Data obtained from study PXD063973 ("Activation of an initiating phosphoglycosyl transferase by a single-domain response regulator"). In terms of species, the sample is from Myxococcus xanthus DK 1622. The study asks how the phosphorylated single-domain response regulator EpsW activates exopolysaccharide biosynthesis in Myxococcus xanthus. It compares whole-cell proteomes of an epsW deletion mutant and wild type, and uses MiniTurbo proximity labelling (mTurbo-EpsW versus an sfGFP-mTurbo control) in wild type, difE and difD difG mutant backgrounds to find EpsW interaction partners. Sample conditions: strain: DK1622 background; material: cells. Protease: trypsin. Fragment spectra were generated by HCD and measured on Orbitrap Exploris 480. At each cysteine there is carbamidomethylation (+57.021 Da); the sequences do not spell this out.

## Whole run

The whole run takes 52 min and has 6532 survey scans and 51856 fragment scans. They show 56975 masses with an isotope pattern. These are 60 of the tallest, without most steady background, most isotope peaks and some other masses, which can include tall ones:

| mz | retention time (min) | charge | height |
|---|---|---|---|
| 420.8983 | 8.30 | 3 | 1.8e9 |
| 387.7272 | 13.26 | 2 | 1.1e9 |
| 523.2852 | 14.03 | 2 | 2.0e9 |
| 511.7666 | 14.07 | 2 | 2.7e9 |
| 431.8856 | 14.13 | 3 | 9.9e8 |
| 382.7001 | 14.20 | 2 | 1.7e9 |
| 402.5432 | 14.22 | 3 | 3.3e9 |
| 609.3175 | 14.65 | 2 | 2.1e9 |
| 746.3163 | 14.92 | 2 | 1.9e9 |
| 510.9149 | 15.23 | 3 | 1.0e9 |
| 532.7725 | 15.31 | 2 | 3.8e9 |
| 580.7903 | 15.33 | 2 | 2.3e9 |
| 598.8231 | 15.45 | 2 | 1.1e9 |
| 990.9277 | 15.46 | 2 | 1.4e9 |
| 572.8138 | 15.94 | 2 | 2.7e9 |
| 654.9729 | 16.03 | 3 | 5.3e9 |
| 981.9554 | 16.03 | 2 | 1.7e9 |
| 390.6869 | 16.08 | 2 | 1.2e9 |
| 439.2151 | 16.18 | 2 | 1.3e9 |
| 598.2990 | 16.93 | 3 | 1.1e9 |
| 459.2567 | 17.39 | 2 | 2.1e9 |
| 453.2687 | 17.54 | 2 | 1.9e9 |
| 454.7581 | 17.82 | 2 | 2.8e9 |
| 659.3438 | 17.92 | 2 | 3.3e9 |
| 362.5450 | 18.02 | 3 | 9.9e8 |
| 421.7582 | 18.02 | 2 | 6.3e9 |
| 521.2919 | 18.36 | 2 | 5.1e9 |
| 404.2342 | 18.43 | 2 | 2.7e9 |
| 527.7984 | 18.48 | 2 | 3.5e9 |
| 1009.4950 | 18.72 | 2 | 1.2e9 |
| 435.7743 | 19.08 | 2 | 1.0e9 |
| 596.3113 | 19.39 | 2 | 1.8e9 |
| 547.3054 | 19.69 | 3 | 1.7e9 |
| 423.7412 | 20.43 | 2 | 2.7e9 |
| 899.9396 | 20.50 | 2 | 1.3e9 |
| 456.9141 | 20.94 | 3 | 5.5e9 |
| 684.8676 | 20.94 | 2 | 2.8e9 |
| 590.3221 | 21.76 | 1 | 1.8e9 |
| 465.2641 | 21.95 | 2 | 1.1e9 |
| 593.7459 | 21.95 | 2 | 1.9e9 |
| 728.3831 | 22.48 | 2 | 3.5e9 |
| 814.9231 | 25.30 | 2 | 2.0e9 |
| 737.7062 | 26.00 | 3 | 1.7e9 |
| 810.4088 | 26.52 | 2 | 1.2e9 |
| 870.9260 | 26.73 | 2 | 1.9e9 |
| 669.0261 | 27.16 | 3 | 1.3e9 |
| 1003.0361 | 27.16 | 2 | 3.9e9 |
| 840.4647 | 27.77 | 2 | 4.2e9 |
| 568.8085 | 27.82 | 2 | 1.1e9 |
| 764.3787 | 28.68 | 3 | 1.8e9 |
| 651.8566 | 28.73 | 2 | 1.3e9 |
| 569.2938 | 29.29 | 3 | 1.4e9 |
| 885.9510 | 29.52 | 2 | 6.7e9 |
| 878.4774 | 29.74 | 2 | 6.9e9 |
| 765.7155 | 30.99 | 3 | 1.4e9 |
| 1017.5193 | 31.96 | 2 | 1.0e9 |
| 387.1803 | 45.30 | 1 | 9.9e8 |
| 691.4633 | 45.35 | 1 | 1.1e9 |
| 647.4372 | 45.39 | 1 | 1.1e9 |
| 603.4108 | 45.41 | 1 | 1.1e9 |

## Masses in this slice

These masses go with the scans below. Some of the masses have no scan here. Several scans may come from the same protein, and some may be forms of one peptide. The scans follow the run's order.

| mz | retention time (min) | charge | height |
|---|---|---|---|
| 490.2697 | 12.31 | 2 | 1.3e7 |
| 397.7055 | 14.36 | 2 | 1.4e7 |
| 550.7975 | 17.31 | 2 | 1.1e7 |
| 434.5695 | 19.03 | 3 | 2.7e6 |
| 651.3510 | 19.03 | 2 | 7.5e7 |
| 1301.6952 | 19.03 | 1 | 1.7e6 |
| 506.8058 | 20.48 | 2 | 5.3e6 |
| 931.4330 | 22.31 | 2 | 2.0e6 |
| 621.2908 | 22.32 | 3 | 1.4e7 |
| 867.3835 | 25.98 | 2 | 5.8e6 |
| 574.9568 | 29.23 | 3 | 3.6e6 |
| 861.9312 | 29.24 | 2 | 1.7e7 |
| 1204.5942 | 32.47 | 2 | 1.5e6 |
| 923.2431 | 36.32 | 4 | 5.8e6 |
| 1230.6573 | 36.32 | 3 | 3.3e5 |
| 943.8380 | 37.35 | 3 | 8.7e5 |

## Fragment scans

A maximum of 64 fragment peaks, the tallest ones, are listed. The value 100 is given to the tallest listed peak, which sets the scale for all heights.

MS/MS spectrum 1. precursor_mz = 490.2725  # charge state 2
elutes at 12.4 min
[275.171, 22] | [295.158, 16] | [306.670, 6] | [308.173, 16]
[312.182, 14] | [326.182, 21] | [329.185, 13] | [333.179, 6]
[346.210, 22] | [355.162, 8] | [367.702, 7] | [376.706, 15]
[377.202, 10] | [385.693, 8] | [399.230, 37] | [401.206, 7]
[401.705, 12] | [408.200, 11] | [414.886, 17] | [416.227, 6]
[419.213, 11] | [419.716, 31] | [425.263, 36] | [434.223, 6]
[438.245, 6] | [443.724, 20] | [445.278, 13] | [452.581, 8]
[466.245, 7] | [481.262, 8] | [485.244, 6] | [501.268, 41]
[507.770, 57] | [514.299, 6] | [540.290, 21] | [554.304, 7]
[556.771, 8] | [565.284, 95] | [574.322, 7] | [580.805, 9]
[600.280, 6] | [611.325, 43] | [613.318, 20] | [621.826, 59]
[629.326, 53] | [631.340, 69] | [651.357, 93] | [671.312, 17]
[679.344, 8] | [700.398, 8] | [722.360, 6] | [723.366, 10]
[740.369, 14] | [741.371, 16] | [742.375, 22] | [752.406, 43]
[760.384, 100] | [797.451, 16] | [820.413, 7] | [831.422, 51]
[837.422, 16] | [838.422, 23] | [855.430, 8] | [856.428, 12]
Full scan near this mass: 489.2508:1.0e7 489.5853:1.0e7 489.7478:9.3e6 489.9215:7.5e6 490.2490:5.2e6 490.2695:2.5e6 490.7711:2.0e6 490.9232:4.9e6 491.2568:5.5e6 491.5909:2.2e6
Top hit: NLTPEHLR (low, 40%)
Source protein: Peptidase, M16 (Pitrilysin) family (MXAN_1141, Q1DD72), if the peptide is right
Explained peaks: 326.18 (y5++); 329.19 (b3); 367.70 (y6-H2O++); 376.71 (y6++); 425.26 (y3); 481.26 (parent-H2O++); 554.30 (y4); 651.36 (y5); 752.41 (y6)
Another precursor seems to contribute: AHVTFDPAKPAGEK (3+, m/z 489.92): 308.17 (b3); 333.18 (y3); 501.27 (y5); 671.31 (b6); 700.40 (y7); 797.45 (y8)

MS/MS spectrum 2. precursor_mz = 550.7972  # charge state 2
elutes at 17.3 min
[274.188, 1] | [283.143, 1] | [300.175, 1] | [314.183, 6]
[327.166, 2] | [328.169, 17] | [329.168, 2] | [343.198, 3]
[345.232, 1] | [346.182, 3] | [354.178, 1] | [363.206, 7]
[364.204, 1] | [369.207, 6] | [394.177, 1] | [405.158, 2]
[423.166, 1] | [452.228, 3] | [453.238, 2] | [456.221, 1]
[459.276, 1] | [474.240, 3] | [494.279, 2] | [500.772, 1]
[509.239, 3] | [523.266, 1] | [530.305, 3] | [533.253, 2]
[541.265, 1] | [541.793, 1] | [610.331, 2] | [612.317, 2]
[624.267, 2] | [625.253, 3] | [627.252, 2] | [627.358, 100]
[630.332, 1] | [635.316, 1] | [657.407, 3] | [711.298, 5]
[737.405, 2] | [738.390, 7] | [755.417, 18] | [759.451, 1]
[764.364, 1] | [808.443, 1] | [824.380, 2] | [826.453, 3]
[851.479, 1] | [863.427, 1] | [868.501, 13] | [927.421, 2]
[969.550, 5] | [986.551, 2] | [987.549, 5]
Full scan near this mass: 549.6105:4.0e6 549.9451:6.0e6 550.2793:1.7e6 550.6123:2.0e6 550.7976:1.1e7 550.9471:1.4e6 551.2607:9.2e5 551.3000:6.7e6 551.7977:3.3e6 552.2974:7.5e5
Top hit: MTLQPANAVR (high, 99%)
Source protein: Peptidase, M16 (Pitrilysin) family (MXAN_1141, Q1DD72)
Explained peaks: 274.19 (y2); 283.14 (int. PAN); 314.18 (y6++); 328.17 (b3-H2O); 343.20 (int. TLQ); 346.18 (b3); 354.18 (int. PANA); 474.24 (b4); 530.31 (y5); 541.79 (parent-H2O++); 610.33 (y6-NH3); 627.36 (y6); 738.39 (y7-NH3); 755.42 (y7); 851.48 (y8-NH3); 868.50 (y8); 969.55 (y9)

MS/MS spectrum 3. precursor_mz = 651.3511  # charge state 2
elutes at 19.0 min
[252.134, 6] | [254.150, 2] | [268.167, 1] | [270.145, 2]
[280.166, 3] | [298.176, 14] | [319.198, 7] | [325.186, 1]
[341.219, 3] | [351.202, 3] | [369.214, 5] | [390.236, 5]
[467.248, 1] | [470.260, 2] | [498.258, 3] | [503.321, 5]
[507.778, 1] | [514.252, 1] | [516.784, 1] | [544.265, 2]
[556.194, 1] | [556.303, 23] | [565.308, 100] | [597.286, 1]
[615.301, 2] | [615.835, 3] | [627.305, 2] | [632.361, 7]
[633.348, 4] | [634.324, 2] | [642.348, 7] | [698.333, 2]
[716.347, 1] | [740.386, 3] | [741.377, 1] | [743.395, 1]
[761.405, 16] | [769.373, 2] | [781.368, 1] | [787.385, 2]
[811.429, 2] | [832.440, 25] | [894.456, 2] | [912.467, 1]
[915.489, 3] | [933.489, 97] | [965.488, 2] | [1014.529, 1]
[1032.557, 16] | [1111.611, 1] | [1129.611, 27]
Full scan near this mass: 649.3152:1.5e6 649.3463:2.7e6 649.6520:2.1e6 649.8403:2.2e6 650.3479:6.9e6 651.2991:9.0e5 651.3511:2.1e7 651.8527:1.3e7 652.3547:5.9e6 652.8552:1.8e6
Top hit: ATPVTAEELATAK (high, 99%)
Source protein: Peptidase, M16 (Pitrilysin) family (MXAN_1141, Q1DD72)
Explained peaks: 252.13 (b3-H2O); 270.15 (b3); 280.17 (int. TPV-H2O); 298.18 (int. TPV); 319.20 (y3); 341.22 (a4); 351.20 (b4-H2O); 369.21 (b4); 390.24 (y4); 467.25 (y9++); 470.26 (b5); 498.26 (int. PVTAE); 503.32 (y5); 507.78 (y10-H2O++); 516.78 (y10++); 556.30 (y11-H2O++); 565.31 (y11++); 615.84 (y12++); 632.36 (y6); 642.35 (parent-H2O++); 743.40 (y7-H2O); 761.41 (y7); 781.37 (b8-H2O); 832.44 (y8); 894.46 (b9-H2O); 912.47 (b9); 933.49 (y9); 965.49 (b10-H2O); 1032.56 (y10); 1129.61 (y11)

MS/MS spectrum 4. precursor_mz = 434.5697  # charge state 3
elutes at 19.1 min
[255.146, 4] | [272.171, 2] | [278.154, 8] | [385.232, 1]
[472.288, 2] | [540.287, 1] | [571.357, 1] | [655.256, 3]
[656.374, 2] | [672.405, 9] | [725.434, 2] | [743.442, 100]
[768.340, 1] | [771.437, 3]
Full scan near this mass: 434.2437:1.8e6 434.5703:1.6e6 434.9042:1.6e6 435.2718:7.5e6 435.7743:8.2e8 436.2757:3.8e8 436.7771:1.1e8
Top hit: ATPVTAEELATAK (low, 60%)
Source protein: Peptidase, M16 (Pitrilysin) family (MXAN_1141, Q1DD72), if the peptide is right
Explained peaks: nothing assigned

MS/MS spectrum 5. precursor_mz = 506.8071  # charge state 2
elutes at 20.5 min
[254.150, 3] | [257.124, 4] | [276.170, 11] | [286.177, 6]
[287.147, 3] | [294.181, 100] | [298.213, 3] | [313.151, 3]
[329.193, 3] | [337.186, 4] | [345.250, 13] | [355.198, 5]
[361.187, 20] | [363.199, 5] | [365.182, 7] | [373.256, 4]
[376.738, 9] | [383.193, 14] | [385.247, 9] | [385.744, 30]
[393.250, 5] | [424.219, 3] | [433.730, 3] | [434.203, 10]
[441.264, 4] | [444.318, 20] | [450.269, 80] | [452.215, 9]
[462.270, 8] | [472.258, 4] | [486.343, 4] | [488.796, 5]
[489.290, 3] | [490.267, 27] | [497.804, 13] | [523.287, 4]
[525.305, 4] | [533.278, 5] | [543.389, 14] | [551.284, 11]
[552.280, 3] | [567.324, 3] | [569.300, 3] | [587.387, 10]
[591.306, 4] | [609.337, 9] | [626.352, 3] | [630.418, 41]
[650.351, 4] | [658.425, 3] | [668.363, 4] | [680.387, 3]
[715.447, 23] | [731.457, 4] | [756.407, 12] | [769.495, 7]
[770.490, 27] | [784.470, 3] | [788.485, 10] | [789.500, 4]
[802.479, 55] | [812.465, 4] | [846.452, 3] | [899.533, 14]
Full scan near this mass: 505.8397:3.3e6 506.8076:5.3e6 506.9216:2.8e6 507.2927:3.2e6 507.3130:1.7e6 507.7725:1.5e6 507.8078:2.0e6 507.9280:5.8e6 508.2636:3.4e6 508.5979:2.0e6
Top hit: LPSGATIVVR (fairly high, 90%)
Source protein: Peptidase, M16 (Pitrilysin) family (MXAN_1141, Q1DD72)
Explained peaks: 286.18 (int. ATI); 313.15 (int. PSGA); 337.19 (b4-H2O); 355.20 (b4); 373.26 (y3); 385.25 (int. ATIV); 441.26 (y9-H2O++); 450.27 (y9++); 486.34 (y4); 497.80 (parent-H2O++); 587.39 (y5); 658.43 (y6); 715.45 (y7); 784.47 (y8-H2O); 802.48 (y8); 899.53 (y9)
Another precursor seems to contribute: AGQFFVTSR (2+, m/z 506.76): 257.12 (b3); 363.20 (y3); 462.27 (y4); 609.34 (y5); 756.41 (y6)

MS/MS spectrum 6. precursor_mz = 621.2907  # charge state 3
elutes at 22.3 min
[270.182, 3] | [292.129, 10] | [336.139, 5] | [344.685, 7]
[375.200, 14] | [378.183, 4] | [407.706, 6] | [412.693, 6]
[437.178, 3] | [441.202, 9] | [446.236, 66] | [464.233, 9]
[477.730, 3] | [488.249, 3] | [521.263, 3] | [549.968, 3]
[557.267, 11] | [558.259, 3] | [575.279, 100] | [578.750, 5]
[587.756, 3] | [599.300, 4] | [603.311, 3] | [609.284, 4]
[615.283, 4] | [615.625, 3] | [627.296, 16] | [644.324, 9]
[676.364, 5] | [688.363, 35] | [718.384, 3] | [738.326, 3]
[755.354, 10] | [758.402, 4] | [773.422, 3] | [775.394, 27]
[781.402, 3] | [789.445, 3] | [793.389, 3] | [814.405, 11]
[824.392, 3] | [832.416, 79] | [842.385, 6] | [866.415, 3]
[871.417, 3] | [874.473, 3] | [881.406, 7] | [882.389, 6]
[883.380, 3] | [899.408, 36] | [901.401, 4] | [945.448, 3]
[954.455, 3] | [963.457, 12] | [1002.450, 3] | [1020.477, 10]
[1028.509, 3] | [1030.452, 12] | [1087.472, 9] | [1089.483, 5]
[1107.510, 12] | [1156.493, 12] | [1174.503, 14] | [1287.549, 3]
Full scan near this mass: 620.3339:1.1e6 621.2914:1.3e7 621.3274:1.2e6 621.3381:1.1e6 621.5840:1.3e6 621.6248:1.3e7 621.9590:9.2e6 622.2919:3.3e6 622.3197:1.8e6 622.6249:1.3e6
Top hit: KMGFYQSGMGSLEAEAR (high, 99%)
Source protein: Peptidase, M16 (Pitrilysin) family (MXAN_1141, Q1DD72)
Explained peaks: 292.13 (int. YQ); 336.14 (int. MGF); 344.69 (y6++); 375.20 (y3); 378.18 (b6++); 407.71 (y8-H2O++); 412.69 (b7-H2O++); 441.20 (b8-H2O++); 446.24 (y4); 464.23 (b4); 557.27 (y5-H2O); 575.28 (y5); 578.75 (b11-H2O++); 587.76 (b11++); 599.30 (a5); 609.28 (b5-H2O); 615.28 (parent-H2O+++); 627.30 (b5); 688.36 (y6); 738.33 (b6-NH3); 755.35 (b6); 775.39 (y7); 814.41 (y8-H2O); 832.42 (y8); 842.39 (b7); 871.42 (a8); 881.41 (b8-H2O); 882.39 (b8-NH3); 899.41 (b8); 945.45 (y9-H2O); 963.46 (y9); 1002.45 (a9); 1020.48 (y10); 1030.45 (b9); 1087.47 (b10); 1107.51 (y11); 1156.49 (b11-H2O); 1174.50 (b11)

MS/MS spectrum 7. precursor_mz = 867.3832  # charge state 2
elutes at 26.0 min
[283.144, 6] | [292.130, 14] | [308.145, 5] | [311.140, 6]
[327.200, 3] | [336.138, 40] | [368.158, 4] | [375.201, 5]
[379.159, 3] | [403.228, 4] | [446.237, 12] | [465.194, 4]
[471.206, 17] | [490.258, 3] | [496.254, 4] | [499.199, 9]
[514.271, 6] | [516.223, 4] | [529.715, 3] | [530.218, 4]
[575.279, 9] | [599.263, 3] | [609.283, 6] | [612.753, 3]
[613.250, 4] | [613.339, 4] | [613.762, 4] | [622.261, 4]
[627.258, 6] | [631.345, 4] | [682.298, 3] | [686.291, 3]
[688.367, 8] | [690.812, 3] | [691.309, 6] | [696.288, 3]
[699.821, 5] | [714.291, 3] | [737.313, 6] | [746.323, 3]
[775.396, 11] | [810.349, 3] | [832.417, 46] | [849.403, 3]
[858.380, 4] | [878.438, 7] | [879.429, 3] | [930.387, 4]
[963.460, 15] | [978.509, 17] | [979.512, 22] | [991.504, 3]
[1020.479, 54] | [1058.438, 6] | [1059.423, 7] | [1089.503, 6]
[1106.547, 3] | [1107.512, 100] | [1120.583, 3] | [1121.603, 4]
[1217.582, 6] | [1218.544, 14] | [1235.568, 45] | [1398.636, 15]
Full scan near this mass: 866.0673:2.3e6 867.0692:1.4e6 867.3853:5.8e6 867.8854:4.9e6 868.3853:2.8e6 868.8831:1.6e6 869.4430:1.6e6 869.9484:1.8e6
Relative to scan 6, the neutral mass is about 128.10 Da lighter. Recurring here: scan 6's y4, y5, y6, y7, y8, y9, y10 and y11. Shifted by that mass: scan 6's b4 to 336.14 (b3 here), b5 to 499.20 (b4 here), b6 to 627.26 (b5 here), b7 to 714.29 (b6 here).
Top hit: MGFYQSGMGSLEAEAR (high, 99%)
Source protein: Peptidase, M16 (Pitrilysin) family (MXAN_1141, Q1DD72)
Explained peaks: 283.14 (int. FY-CO); 292.13 (int. YQ); 308.15 (a3); 311.14 (int. FY); 336.14 (b3); 368.16 (int. GFY); 375.20 (y3); 379.16 (int. YQS); 446.24 (y4); 471.21 (a4); 499.20 (b4); 575.28 (y5); 599.26 (a5); 609.28 (y12-H2O++); 627.26 (b5); 688.37 (y6); 690.81 (y13-H2O++); 691.31 (y13-NH3++); 696.29 (b6-H2O); 699.82 (y13++); 714.29 (b6); 775.40 (y7); 832.42 (y8); 858.38 (parent-H2O++); 963.46 (y9); 1020.48 (y10); 1089.50 (y11-H2O); 1107.51 (y11); 1218.54 (y12-NH3); 1235.57 (y12); 1398.64 (y13)

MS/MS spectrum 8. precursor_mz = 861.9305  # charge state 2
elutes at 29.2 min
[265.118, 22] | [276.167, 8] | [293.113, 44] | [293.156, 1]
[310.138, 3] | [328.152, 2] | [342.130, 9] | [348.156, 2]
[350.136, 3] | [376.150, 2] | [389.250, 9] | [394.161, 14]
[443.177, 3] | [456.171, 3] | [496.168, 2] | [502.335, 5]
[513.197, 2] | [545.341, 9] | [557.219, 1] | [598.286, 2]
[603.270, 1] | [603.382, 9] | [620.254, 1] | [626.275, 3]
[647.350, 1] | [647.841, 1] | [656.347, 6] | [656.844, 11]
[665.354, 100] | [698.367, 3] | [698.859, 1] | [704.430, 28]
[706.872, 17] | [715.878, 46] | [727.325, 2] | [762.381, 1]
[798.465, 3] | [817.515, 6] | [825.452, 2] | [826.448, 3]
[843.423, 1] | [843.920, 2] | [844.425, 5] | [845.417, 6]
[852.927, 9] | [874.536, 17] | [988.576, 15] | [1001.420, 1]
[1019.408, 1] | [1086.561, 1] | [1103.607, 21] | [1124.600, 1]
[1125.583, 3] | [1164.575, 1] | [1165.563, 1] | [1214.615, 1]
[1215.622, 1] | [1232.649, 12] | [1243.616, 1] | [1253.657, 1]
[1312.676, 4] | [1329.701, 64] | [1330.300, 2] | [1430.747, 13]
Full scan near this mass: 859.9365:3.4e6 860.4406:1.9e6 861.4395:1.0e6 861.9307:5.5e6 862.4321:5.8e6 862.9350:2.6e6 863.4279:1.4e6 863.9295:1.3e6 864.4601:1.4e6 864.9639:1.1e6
Top hit: YETPEDNGITTLLTR (high, 99%)
Source protein: Peptidase, M16 (Pitrilysin) family (MXAN_1141, Q1DD72)
Explained peaks: 265.12 (a2); 276.17 (y2); 293.11 (b2); 310.14 (int. ETP-H2O); 328.15 (int. ETP); 342.13 (int. PED); 376.15 (b3-H2O); 389.25 (y3); 394.16 (b3); 443.18 (int. TPED); 456.17 (int. PEDN); 502.34 (y4); 513.20 (int. PEDNG); 603.38 (y5); 620.25 (b5); 626.28 (int. PEDNGI); 656.35 (y12-H2O++); 656.84 (y12-NH3++); 665.35 (y12++); 704.43 (y6); 706.87 (y13-H2O++); 715.88 (y13++); 817.52 (y7); 852.93 (parent-H2O++); 874.54 (y8); 988.58 (y9); 1001.42 (b9-H2O); 1103.61 (y10); 1215.62 (y11-NH3); 1232.65 (y11); 1312.68 (y12-NH3); 1329.70 (y12); 1430.75 (y13)

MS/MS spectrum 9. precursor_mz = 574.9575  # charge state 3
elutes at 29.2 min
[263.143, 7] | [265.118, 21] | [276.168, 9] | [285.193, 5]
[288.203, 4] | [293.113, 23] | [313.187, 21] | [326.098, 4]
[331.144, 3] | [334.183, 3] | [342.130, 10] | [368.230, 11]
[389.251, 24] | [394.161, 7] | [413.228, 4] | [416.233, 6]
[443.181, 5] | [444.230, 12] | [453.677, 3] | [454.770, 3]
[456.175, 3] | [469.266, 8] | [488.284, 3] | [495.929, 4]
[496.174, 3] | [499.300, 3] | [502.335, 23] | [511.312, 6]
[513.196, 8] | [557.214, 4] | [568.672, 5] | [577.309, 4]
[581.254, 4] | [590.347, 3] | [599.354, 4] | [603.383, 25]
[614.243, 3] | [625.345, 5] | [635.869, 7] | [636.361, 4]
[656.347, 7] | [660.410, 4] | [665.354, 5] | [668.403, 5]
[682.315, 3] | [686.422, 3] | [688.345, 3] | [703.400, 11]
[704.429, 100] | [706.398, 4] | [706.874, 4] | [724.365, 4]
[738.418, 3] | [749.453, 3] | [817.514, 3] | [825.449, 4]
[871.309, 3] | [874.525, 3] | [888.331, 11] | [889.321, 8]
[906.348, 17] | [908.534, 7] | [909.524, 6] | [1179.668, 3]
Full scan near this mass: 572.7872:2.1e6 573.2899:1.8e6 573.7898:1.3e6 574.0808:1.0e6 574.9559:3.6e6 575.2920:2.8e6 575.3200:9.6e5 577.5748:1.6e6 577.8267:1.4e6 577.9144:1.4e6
Same neutral mass as scan 8, in a different charge state and at about the same time. Recurring here: that scan's b3, y2, y3, y4, y5, y6, y7 and y12++.
Top hit: YETPEDNGITTLLTR (high, 99%)
Source protein: Peptidase, M16 (Pitrilysin) family (MXAN_1141, Q1DD72)
Explained peaks: 265.12 (a2); 276.17 (y2); 293.11 (b2); 342.13 (int. PED); 389.25 (y3); 394.16 (b3); 443.18 (int. TPED); 456.18 (int. PEDN); 502.34 (y4); 513.20 (int. PEDNG); 603.38 (y5); 656.35 (y12-H2O++); 665.35 (y12++); 686.42 (y6-H2O); 704.43 (y6); 706.87 (y13-H2O++); 817.51 (y7); 888.33 (b8-H2O); 889.32 (b8-NH3); 906.35 (b8)

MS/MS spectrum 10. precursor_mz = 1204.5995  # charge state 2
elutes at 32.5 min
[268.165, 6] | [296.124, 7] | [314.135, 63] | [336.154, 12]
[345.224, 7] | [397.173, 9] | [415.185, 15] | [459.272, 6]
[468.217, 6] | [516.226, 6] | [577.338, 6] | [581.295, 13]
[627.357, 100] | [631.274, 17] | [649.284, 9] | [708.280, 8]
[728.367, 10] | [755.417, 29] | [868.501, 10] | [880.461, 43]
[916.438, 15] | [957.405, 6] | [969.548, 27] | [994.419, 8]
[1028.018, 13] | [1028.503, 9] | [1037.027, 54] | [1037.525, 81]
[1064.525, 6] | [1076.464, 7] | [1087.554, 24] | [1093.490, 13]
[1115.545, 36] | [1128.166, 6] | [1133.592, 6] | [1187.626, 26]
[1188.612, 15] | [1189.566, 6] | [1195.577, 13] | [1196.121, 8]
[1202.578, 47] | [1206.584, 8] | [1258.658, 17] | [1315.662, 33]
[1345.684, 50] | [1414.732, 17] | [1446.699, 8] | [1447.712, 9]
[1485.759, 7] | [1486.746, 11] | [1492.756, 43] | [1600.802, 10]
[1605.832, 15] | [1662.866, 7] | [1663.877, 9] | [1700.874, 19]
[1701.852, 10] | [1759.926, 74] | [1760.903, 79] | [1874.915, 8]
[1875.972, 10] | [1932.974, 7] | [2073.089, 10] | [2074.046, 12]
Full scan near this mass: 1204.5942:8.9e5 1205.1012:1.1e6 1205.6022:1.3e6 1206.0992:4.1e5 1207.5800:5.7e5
Relative to scan 2, this peptide measures about 1307.60 Da heavier. Recurring here: that scan's y6, y7, y8 and y9.
Top hit: AYTPTDPGLFSASMTLQPANAVR (high, 99%)
Source protein: Peptidase, M16 (Pitrilysin) family (MXAN_1141, Q1DD72)
Explained peaks: 268.17 (int. PGL); 296.12 (int. PTD-H2O); 314.14 (int. PTD); 336.15 (b3); 345.22 (y3); 415.19 (int. TPTD); 459.27 (y4); 581.30 (int. PTDPGL); 627.36 (y6); 631.27 (b6-H2O); 649.28 (b6); 755.42 (y7); 868.50 (y8); 880.46 (y17++); 916.44 (b9); 969.55 (y9); 1028.02 (y20-H2O++); 1028.50 (y20-NH3++); 1037.03 (y20++); 1037.53 (y20++ isotope); 1087.55 (y21++); 1187.63 (y11); 1195.58 (parent-H2O++); 1258.66 (y12); 1345.68 (y13); 1492.76 (y14); 1605.83 (y15); 1662.87 (y16); 1663.88 (y16 isotope); 1759.93 (y17)

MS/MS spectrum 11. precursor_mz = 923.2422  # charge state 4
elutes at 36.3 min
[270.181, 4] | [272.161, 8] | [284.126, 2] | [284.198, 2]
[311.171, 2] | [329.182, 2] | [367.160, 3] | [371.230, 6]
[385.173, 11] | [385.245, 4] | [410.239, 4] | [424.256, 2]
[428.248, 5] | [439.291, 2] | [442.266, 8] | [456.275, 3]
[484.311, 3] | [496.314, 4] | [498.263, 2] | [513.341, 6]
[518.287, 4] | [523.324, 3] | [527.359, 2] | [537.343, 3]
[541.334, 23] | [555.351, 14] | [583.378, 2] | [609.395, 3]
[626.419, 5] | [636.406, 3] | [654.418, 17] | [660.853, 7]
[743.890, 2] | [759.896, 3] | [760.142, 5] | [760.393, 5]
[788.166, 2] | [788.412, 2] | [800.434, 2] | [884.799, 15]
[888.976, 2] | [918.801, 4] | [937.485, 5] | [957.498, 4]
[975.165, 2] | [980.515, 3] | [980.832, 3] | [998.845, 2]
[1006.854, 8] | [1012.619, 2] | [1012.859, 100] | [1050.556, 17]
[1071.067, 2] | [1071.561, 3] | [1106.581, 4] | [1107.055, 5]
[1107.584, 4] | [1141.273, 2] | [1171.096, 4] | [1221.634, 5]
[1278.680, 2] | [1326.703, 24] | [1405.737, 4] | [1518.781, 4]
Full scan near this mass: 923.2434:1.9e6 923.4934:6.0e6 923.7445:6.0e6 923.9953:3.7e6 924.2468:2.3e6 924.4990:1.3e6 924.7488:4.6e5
Top hit: AVVTGLLPEGTPLTEAQVHEVLDAVDRAPAAAPPER (high, 99%)
Source protein: Peptidase, M16 (Pitrilysin) family (MXAN_1141, Q1DD72)
Explained peaks: 270.18 (b3); 272.16 (int. TGL); 284.13 (int. PEG); 284.20 (int. GLL); 311.17 (int. APAA); 371.23 (b4); 385.17 (int. PEGT); 385.25 (int. TGLL); 410.24 (b5-H2O); 428.25 (b5); 498.26 (y4); 513.34 (a6); 518.29 (y10++); 523.32 (b6-H2O); 541.33 (b6); 636.41 (b7-H2O); 654.42 (b7); 660.85 (y13++); 884.80 (y25+++); 888.98 (y17++); 937.49 (y27+++); 957.50 (y18++); 980.52 (y28+++); 1012.86 (y29+++); 1050.56 (y30+++); 1071.07 (y20++); 1071.56 (b21++); 1106.58 (y21++); 1171.10 (y22++); 1221.63 (y23++); 1326.70 (y25++); 1405.74 (y27++); 1518.78 (y29++)

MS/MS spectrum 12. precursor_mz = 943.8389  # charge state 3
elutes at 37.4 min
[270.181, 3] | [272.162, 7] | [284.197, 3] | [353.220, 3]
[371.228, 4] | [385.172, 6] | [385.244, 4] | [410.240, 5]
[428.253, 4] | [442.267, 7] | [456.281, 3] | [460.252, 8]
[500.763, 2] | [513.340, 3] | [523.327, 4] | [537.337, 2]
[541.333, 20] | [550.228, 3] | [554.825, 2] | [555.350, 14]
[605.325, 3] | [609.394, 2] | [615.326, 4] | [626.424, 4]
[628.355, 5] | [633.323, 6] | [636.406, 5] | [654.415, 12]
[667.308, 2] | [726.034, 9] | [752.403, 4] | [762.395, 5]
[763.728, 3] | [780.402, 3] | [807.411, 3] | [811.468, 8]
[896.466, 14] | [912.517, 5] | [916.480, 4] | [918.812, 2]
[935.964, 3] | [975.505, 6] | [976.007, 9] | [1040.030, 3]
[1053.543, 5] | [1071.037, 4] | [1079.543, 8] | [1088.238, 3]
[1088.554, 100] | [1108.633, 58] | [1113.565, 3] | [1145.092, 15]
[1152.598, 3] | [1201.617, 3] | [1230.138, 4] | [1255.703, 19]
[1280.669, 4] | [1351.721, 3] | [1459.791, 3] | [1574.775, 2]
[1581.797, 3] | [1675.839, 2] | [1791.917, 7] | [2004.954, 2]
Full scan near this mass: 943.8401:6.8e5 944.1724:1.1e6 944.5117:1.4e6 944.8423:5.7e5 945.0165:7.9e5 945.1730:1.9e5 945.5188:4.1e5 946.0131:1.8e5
Relative to scan 11, this peptide measures about 860.44 Da lighter. Recurring here: that scan's b3, b4, b5, b6 and b7. Moved by the same mass, divided by the ion's charge: scan 11's y25++ to 896.47 (y16++ here), y27++ to 975.51 (y18++ here), y29++ to 1088.55 (y20++ here).
Top hit: AVVTGLLPEGTPLTEAQVHEVLDAVDR (high, 99%)
Source protein: Peptidase, M16 (Pitrilysin) family (MXAN_1141, Q1DD72)
Explained peaks: 270.18 (b3); 272.16 (int. TGL); 284.20 (int. GLL); 353.22 (b4-H2O); 371.23 (b4); 385.17 (int. PEGT); 385.24 (int. TGLL); 410.24 (b5-H2O); 428.25 (b5); 460.25 (y4); 513.34 (a6); 523.33 (b6-H2O); 541.33 (b6); 626.42 (a7); 636.41 (b7-H2O); 654.42 (b7); 896.47 (y16++); 916.48 (y8); 975.51 (y18++); 976.01 (y18++ isotope); 1040.03 (y19++); 1053.54 (y9); 1079.54 (y20-H2O++); 1088.55 (y20++); 1145.09 (y21++); 1152.60 (y10); 1201.62 (y22++); 1230.14 (y23++); 1280.67 (y11); 1351.72 (y12); 1581.80 (y14); 1791.92 (y16)
Another precursor seems to contribute: VLTDGFFPVTPVTELPR (2+, m/z 944.52): 633.32 (b6); 811.47 (y7); 912.52 (y8); 1108.63 (y10); 1255.70 (y11); 1459.79 (y13)

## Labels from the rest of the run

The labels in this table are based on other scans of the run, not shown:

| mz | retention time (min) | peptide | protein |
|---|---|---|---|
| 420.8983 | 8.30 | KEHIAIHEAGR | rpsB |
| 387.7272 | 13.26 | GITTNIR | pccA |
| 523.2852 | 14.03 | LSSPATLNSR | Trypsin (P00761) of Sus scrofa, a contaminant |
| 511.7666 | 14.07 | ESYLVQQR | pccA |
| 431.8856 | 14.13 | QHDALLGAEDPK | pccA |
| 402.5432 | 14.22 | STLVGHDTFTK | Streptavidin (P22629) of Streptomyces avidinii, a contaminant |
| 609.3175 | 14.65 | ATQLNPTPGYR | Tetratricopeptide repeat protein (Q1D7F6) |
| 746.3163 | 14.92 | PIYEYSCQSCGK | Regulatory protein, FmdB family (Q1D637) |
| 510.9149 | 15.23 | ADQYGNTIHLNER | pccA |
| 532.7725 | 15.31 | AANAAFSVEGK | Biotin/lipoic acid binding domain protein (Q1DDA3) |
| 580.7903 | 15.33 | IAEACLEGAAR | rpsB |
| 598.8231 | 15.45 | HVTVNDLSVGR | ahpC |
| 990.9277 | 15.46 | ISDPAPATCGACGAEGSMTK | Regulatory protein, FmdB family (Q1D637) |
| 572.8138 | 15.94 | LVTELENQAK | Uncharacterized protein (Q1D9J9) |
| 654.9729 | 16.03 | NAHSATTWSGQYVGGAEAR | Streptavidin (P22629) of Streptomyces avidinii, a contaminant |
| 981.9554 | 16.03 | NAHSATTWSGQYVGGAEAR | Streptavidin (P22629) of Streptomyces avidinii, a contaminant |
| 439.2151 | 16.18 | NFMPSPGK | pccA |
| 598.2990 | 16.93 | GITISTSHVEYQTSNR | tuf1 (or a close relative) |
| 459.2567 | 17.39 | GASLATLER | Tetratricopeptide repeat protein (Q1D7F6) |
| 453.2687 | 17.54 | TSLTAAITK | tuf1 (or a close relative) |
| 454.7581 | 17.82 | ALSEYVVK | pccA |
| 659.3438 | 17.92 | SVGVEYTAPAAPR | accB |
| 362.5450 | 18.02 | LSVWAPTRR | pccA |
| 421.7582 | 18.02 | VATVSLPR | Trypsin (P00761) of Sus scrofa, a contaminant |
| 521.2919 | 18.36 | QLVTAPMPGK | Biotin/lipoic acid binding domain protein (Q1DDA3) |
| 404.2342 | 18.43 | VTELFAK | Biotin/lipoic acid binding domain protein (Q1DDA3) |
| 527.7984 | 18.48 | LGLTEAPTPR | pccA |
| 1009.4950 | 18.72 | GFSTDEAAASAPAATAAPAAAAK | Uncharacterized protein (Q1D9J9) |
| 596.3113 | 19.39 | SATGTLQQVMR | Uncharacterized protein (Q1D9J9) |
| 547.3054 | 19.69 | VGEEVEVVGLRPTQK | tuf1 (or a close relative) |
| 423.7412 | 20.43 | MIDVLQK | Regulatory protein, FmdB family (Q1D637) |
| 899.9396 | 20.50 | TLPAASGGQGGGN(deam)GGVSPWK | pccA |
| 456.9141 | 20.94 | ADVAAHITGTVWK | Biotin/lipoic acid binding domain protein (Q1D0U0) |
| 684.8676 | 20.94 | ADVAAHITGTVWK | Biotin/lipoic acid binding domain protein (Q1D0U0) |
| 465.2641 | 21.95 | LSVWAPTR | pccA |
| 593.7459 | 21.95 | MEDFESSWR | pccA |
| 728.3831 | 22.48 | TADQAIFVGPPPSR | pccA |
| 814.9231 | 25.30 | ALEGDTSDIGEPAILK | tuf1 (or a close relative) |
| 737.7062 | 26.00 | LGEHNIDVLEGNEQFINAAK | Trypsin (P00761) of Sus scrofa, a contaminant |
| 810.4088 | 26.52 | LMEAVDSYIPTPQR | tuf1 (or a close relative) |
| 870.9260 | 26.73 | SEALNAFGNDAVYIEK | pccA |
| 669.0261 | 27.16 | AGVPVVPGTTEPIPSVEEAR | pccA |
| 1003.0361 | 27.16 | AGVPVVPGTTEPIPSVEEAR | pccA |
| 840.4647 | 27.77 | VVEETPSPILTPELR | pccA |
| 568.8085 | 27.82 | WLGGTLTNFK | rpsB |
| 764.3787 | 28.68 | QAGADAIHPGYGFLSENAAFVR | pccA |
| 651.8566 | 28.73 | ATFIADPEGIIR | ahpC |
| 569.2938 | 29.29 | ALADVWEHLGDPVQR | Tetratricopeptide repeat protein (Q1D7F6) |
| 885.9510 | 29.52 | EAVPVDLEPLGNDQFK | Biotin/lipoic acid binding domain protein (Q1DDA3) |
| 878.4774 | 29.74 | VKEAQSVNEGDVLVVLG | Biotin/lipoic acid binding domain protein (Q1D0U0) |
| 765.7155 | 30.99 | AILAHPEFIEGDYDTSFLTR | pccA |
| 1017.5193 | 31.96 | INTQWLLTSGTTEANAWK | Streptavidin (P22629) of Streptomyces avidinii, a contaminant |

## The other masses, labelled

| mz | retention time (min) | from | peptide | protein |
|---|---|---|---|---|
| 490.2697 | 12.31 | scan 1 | NLTPEHLR (only a guess) | Peptidase, M16 (Pitrilysin) family (Q1DD72), if the peptide is right |
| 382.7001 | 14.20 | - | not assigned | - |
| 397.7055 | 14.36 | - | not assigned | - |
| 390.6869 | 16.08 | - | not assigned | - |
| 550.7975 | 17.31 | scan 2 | MTLQPANAVR | Peptidase, M16 (Pitrilysin) family (Q1DD72) |
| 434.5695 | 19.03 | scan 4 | ATPVTAEELATAK (uncertain) | Peptidase, M16 (Pitrilysin) family (Q1DD72), if the peptide is right |
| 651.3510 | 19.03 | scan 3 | ATPVTAEELATAK | Peptidase, M16 (Pitrilysin) family (Q1DD72) |
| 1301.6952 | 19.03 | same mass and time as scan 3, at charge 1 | ATPVTAEELATAK | Peptidase, M16 (Pitrilysin) family (Q1DD72) |
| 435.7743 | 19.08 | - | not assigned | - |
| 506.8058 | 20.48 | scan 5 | LPSGATIVVR | Peptidase, M16 (Pitrilysin) family (Q1DD72) |
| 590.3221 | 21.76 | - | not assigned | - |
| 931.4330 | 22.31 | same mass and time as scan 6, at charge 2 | KMGFYQSGMGSLEAEAR | Peptidase, M16 (Pitrilysin) family (Q1DD72) |
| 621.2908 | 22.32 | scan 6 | KMGFYQSGMGSLEAEAR | Peptidase, M16 (Pitrilysin) family (Q1DD72) |
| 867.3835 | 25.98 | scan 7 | MGFYQSGMGSLEAEAR | Peptidase, M16 (Pitrilysin) family (Q1DD72) |
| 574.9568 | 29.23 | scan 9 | YETPEDNGITTLLTR | Peptidase, M16 (Pitrilysin) family (Q1DD72) |
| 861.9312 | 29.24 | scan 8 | YETPEDNGITTLLTR | Peptidase, M16 (Pitrilysin) family (Q1DD72) |
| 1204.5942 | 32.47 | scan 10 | AYTPTDPGLFSASMTLQPANAVR | Peptidase, M16 (Pitrilysin) family (Q1DD72) |
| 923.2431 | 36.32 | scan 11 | AVVTGLLPEGTPLTEAQVHEVLDAVDRAPAAAPPER | Peptidase, M16 (Pitrilysin) family (Q1DD72) |
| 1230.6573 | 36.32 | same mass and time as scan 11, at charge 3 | AVVTGLLPEGTPLTEAQVHEVLDAVDRAPAAAPPER | Peptidase, M16 (Pitrilysin) family (Q1DD72) |
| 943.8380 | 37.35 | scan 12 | AVVTGLLPEGTPLTEAQVHEVLDAVDR | Peptidase, M16 (Pitrilysin) family (Q1DD72) |
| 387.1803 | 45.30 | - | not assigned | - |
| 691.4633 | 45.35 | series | likely a PEG-type polymer or detergent, one of a series with steps of C2H4O | - |
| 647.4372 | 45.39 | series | likely a PEG-type polymer or detergent, one of a series with steps of C2H4O | - |
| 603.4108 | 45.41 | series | likely a PEG-type polymer or detergent, one of a series with steps of C2H4O | - |

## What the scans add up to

- Scans 2, 3, 5, 6, 7, 8, 9, 10, 11 and 12: 9 peptides of Peptidase, M16 (Pitrilysin) family (MXAN_1141, Q1DD72). These scans cover residues 359-381, 395-407, 427-443, 469-504, 534-543 and 563-577 of its 934 residues. Scans 1 and 4 may belong here too.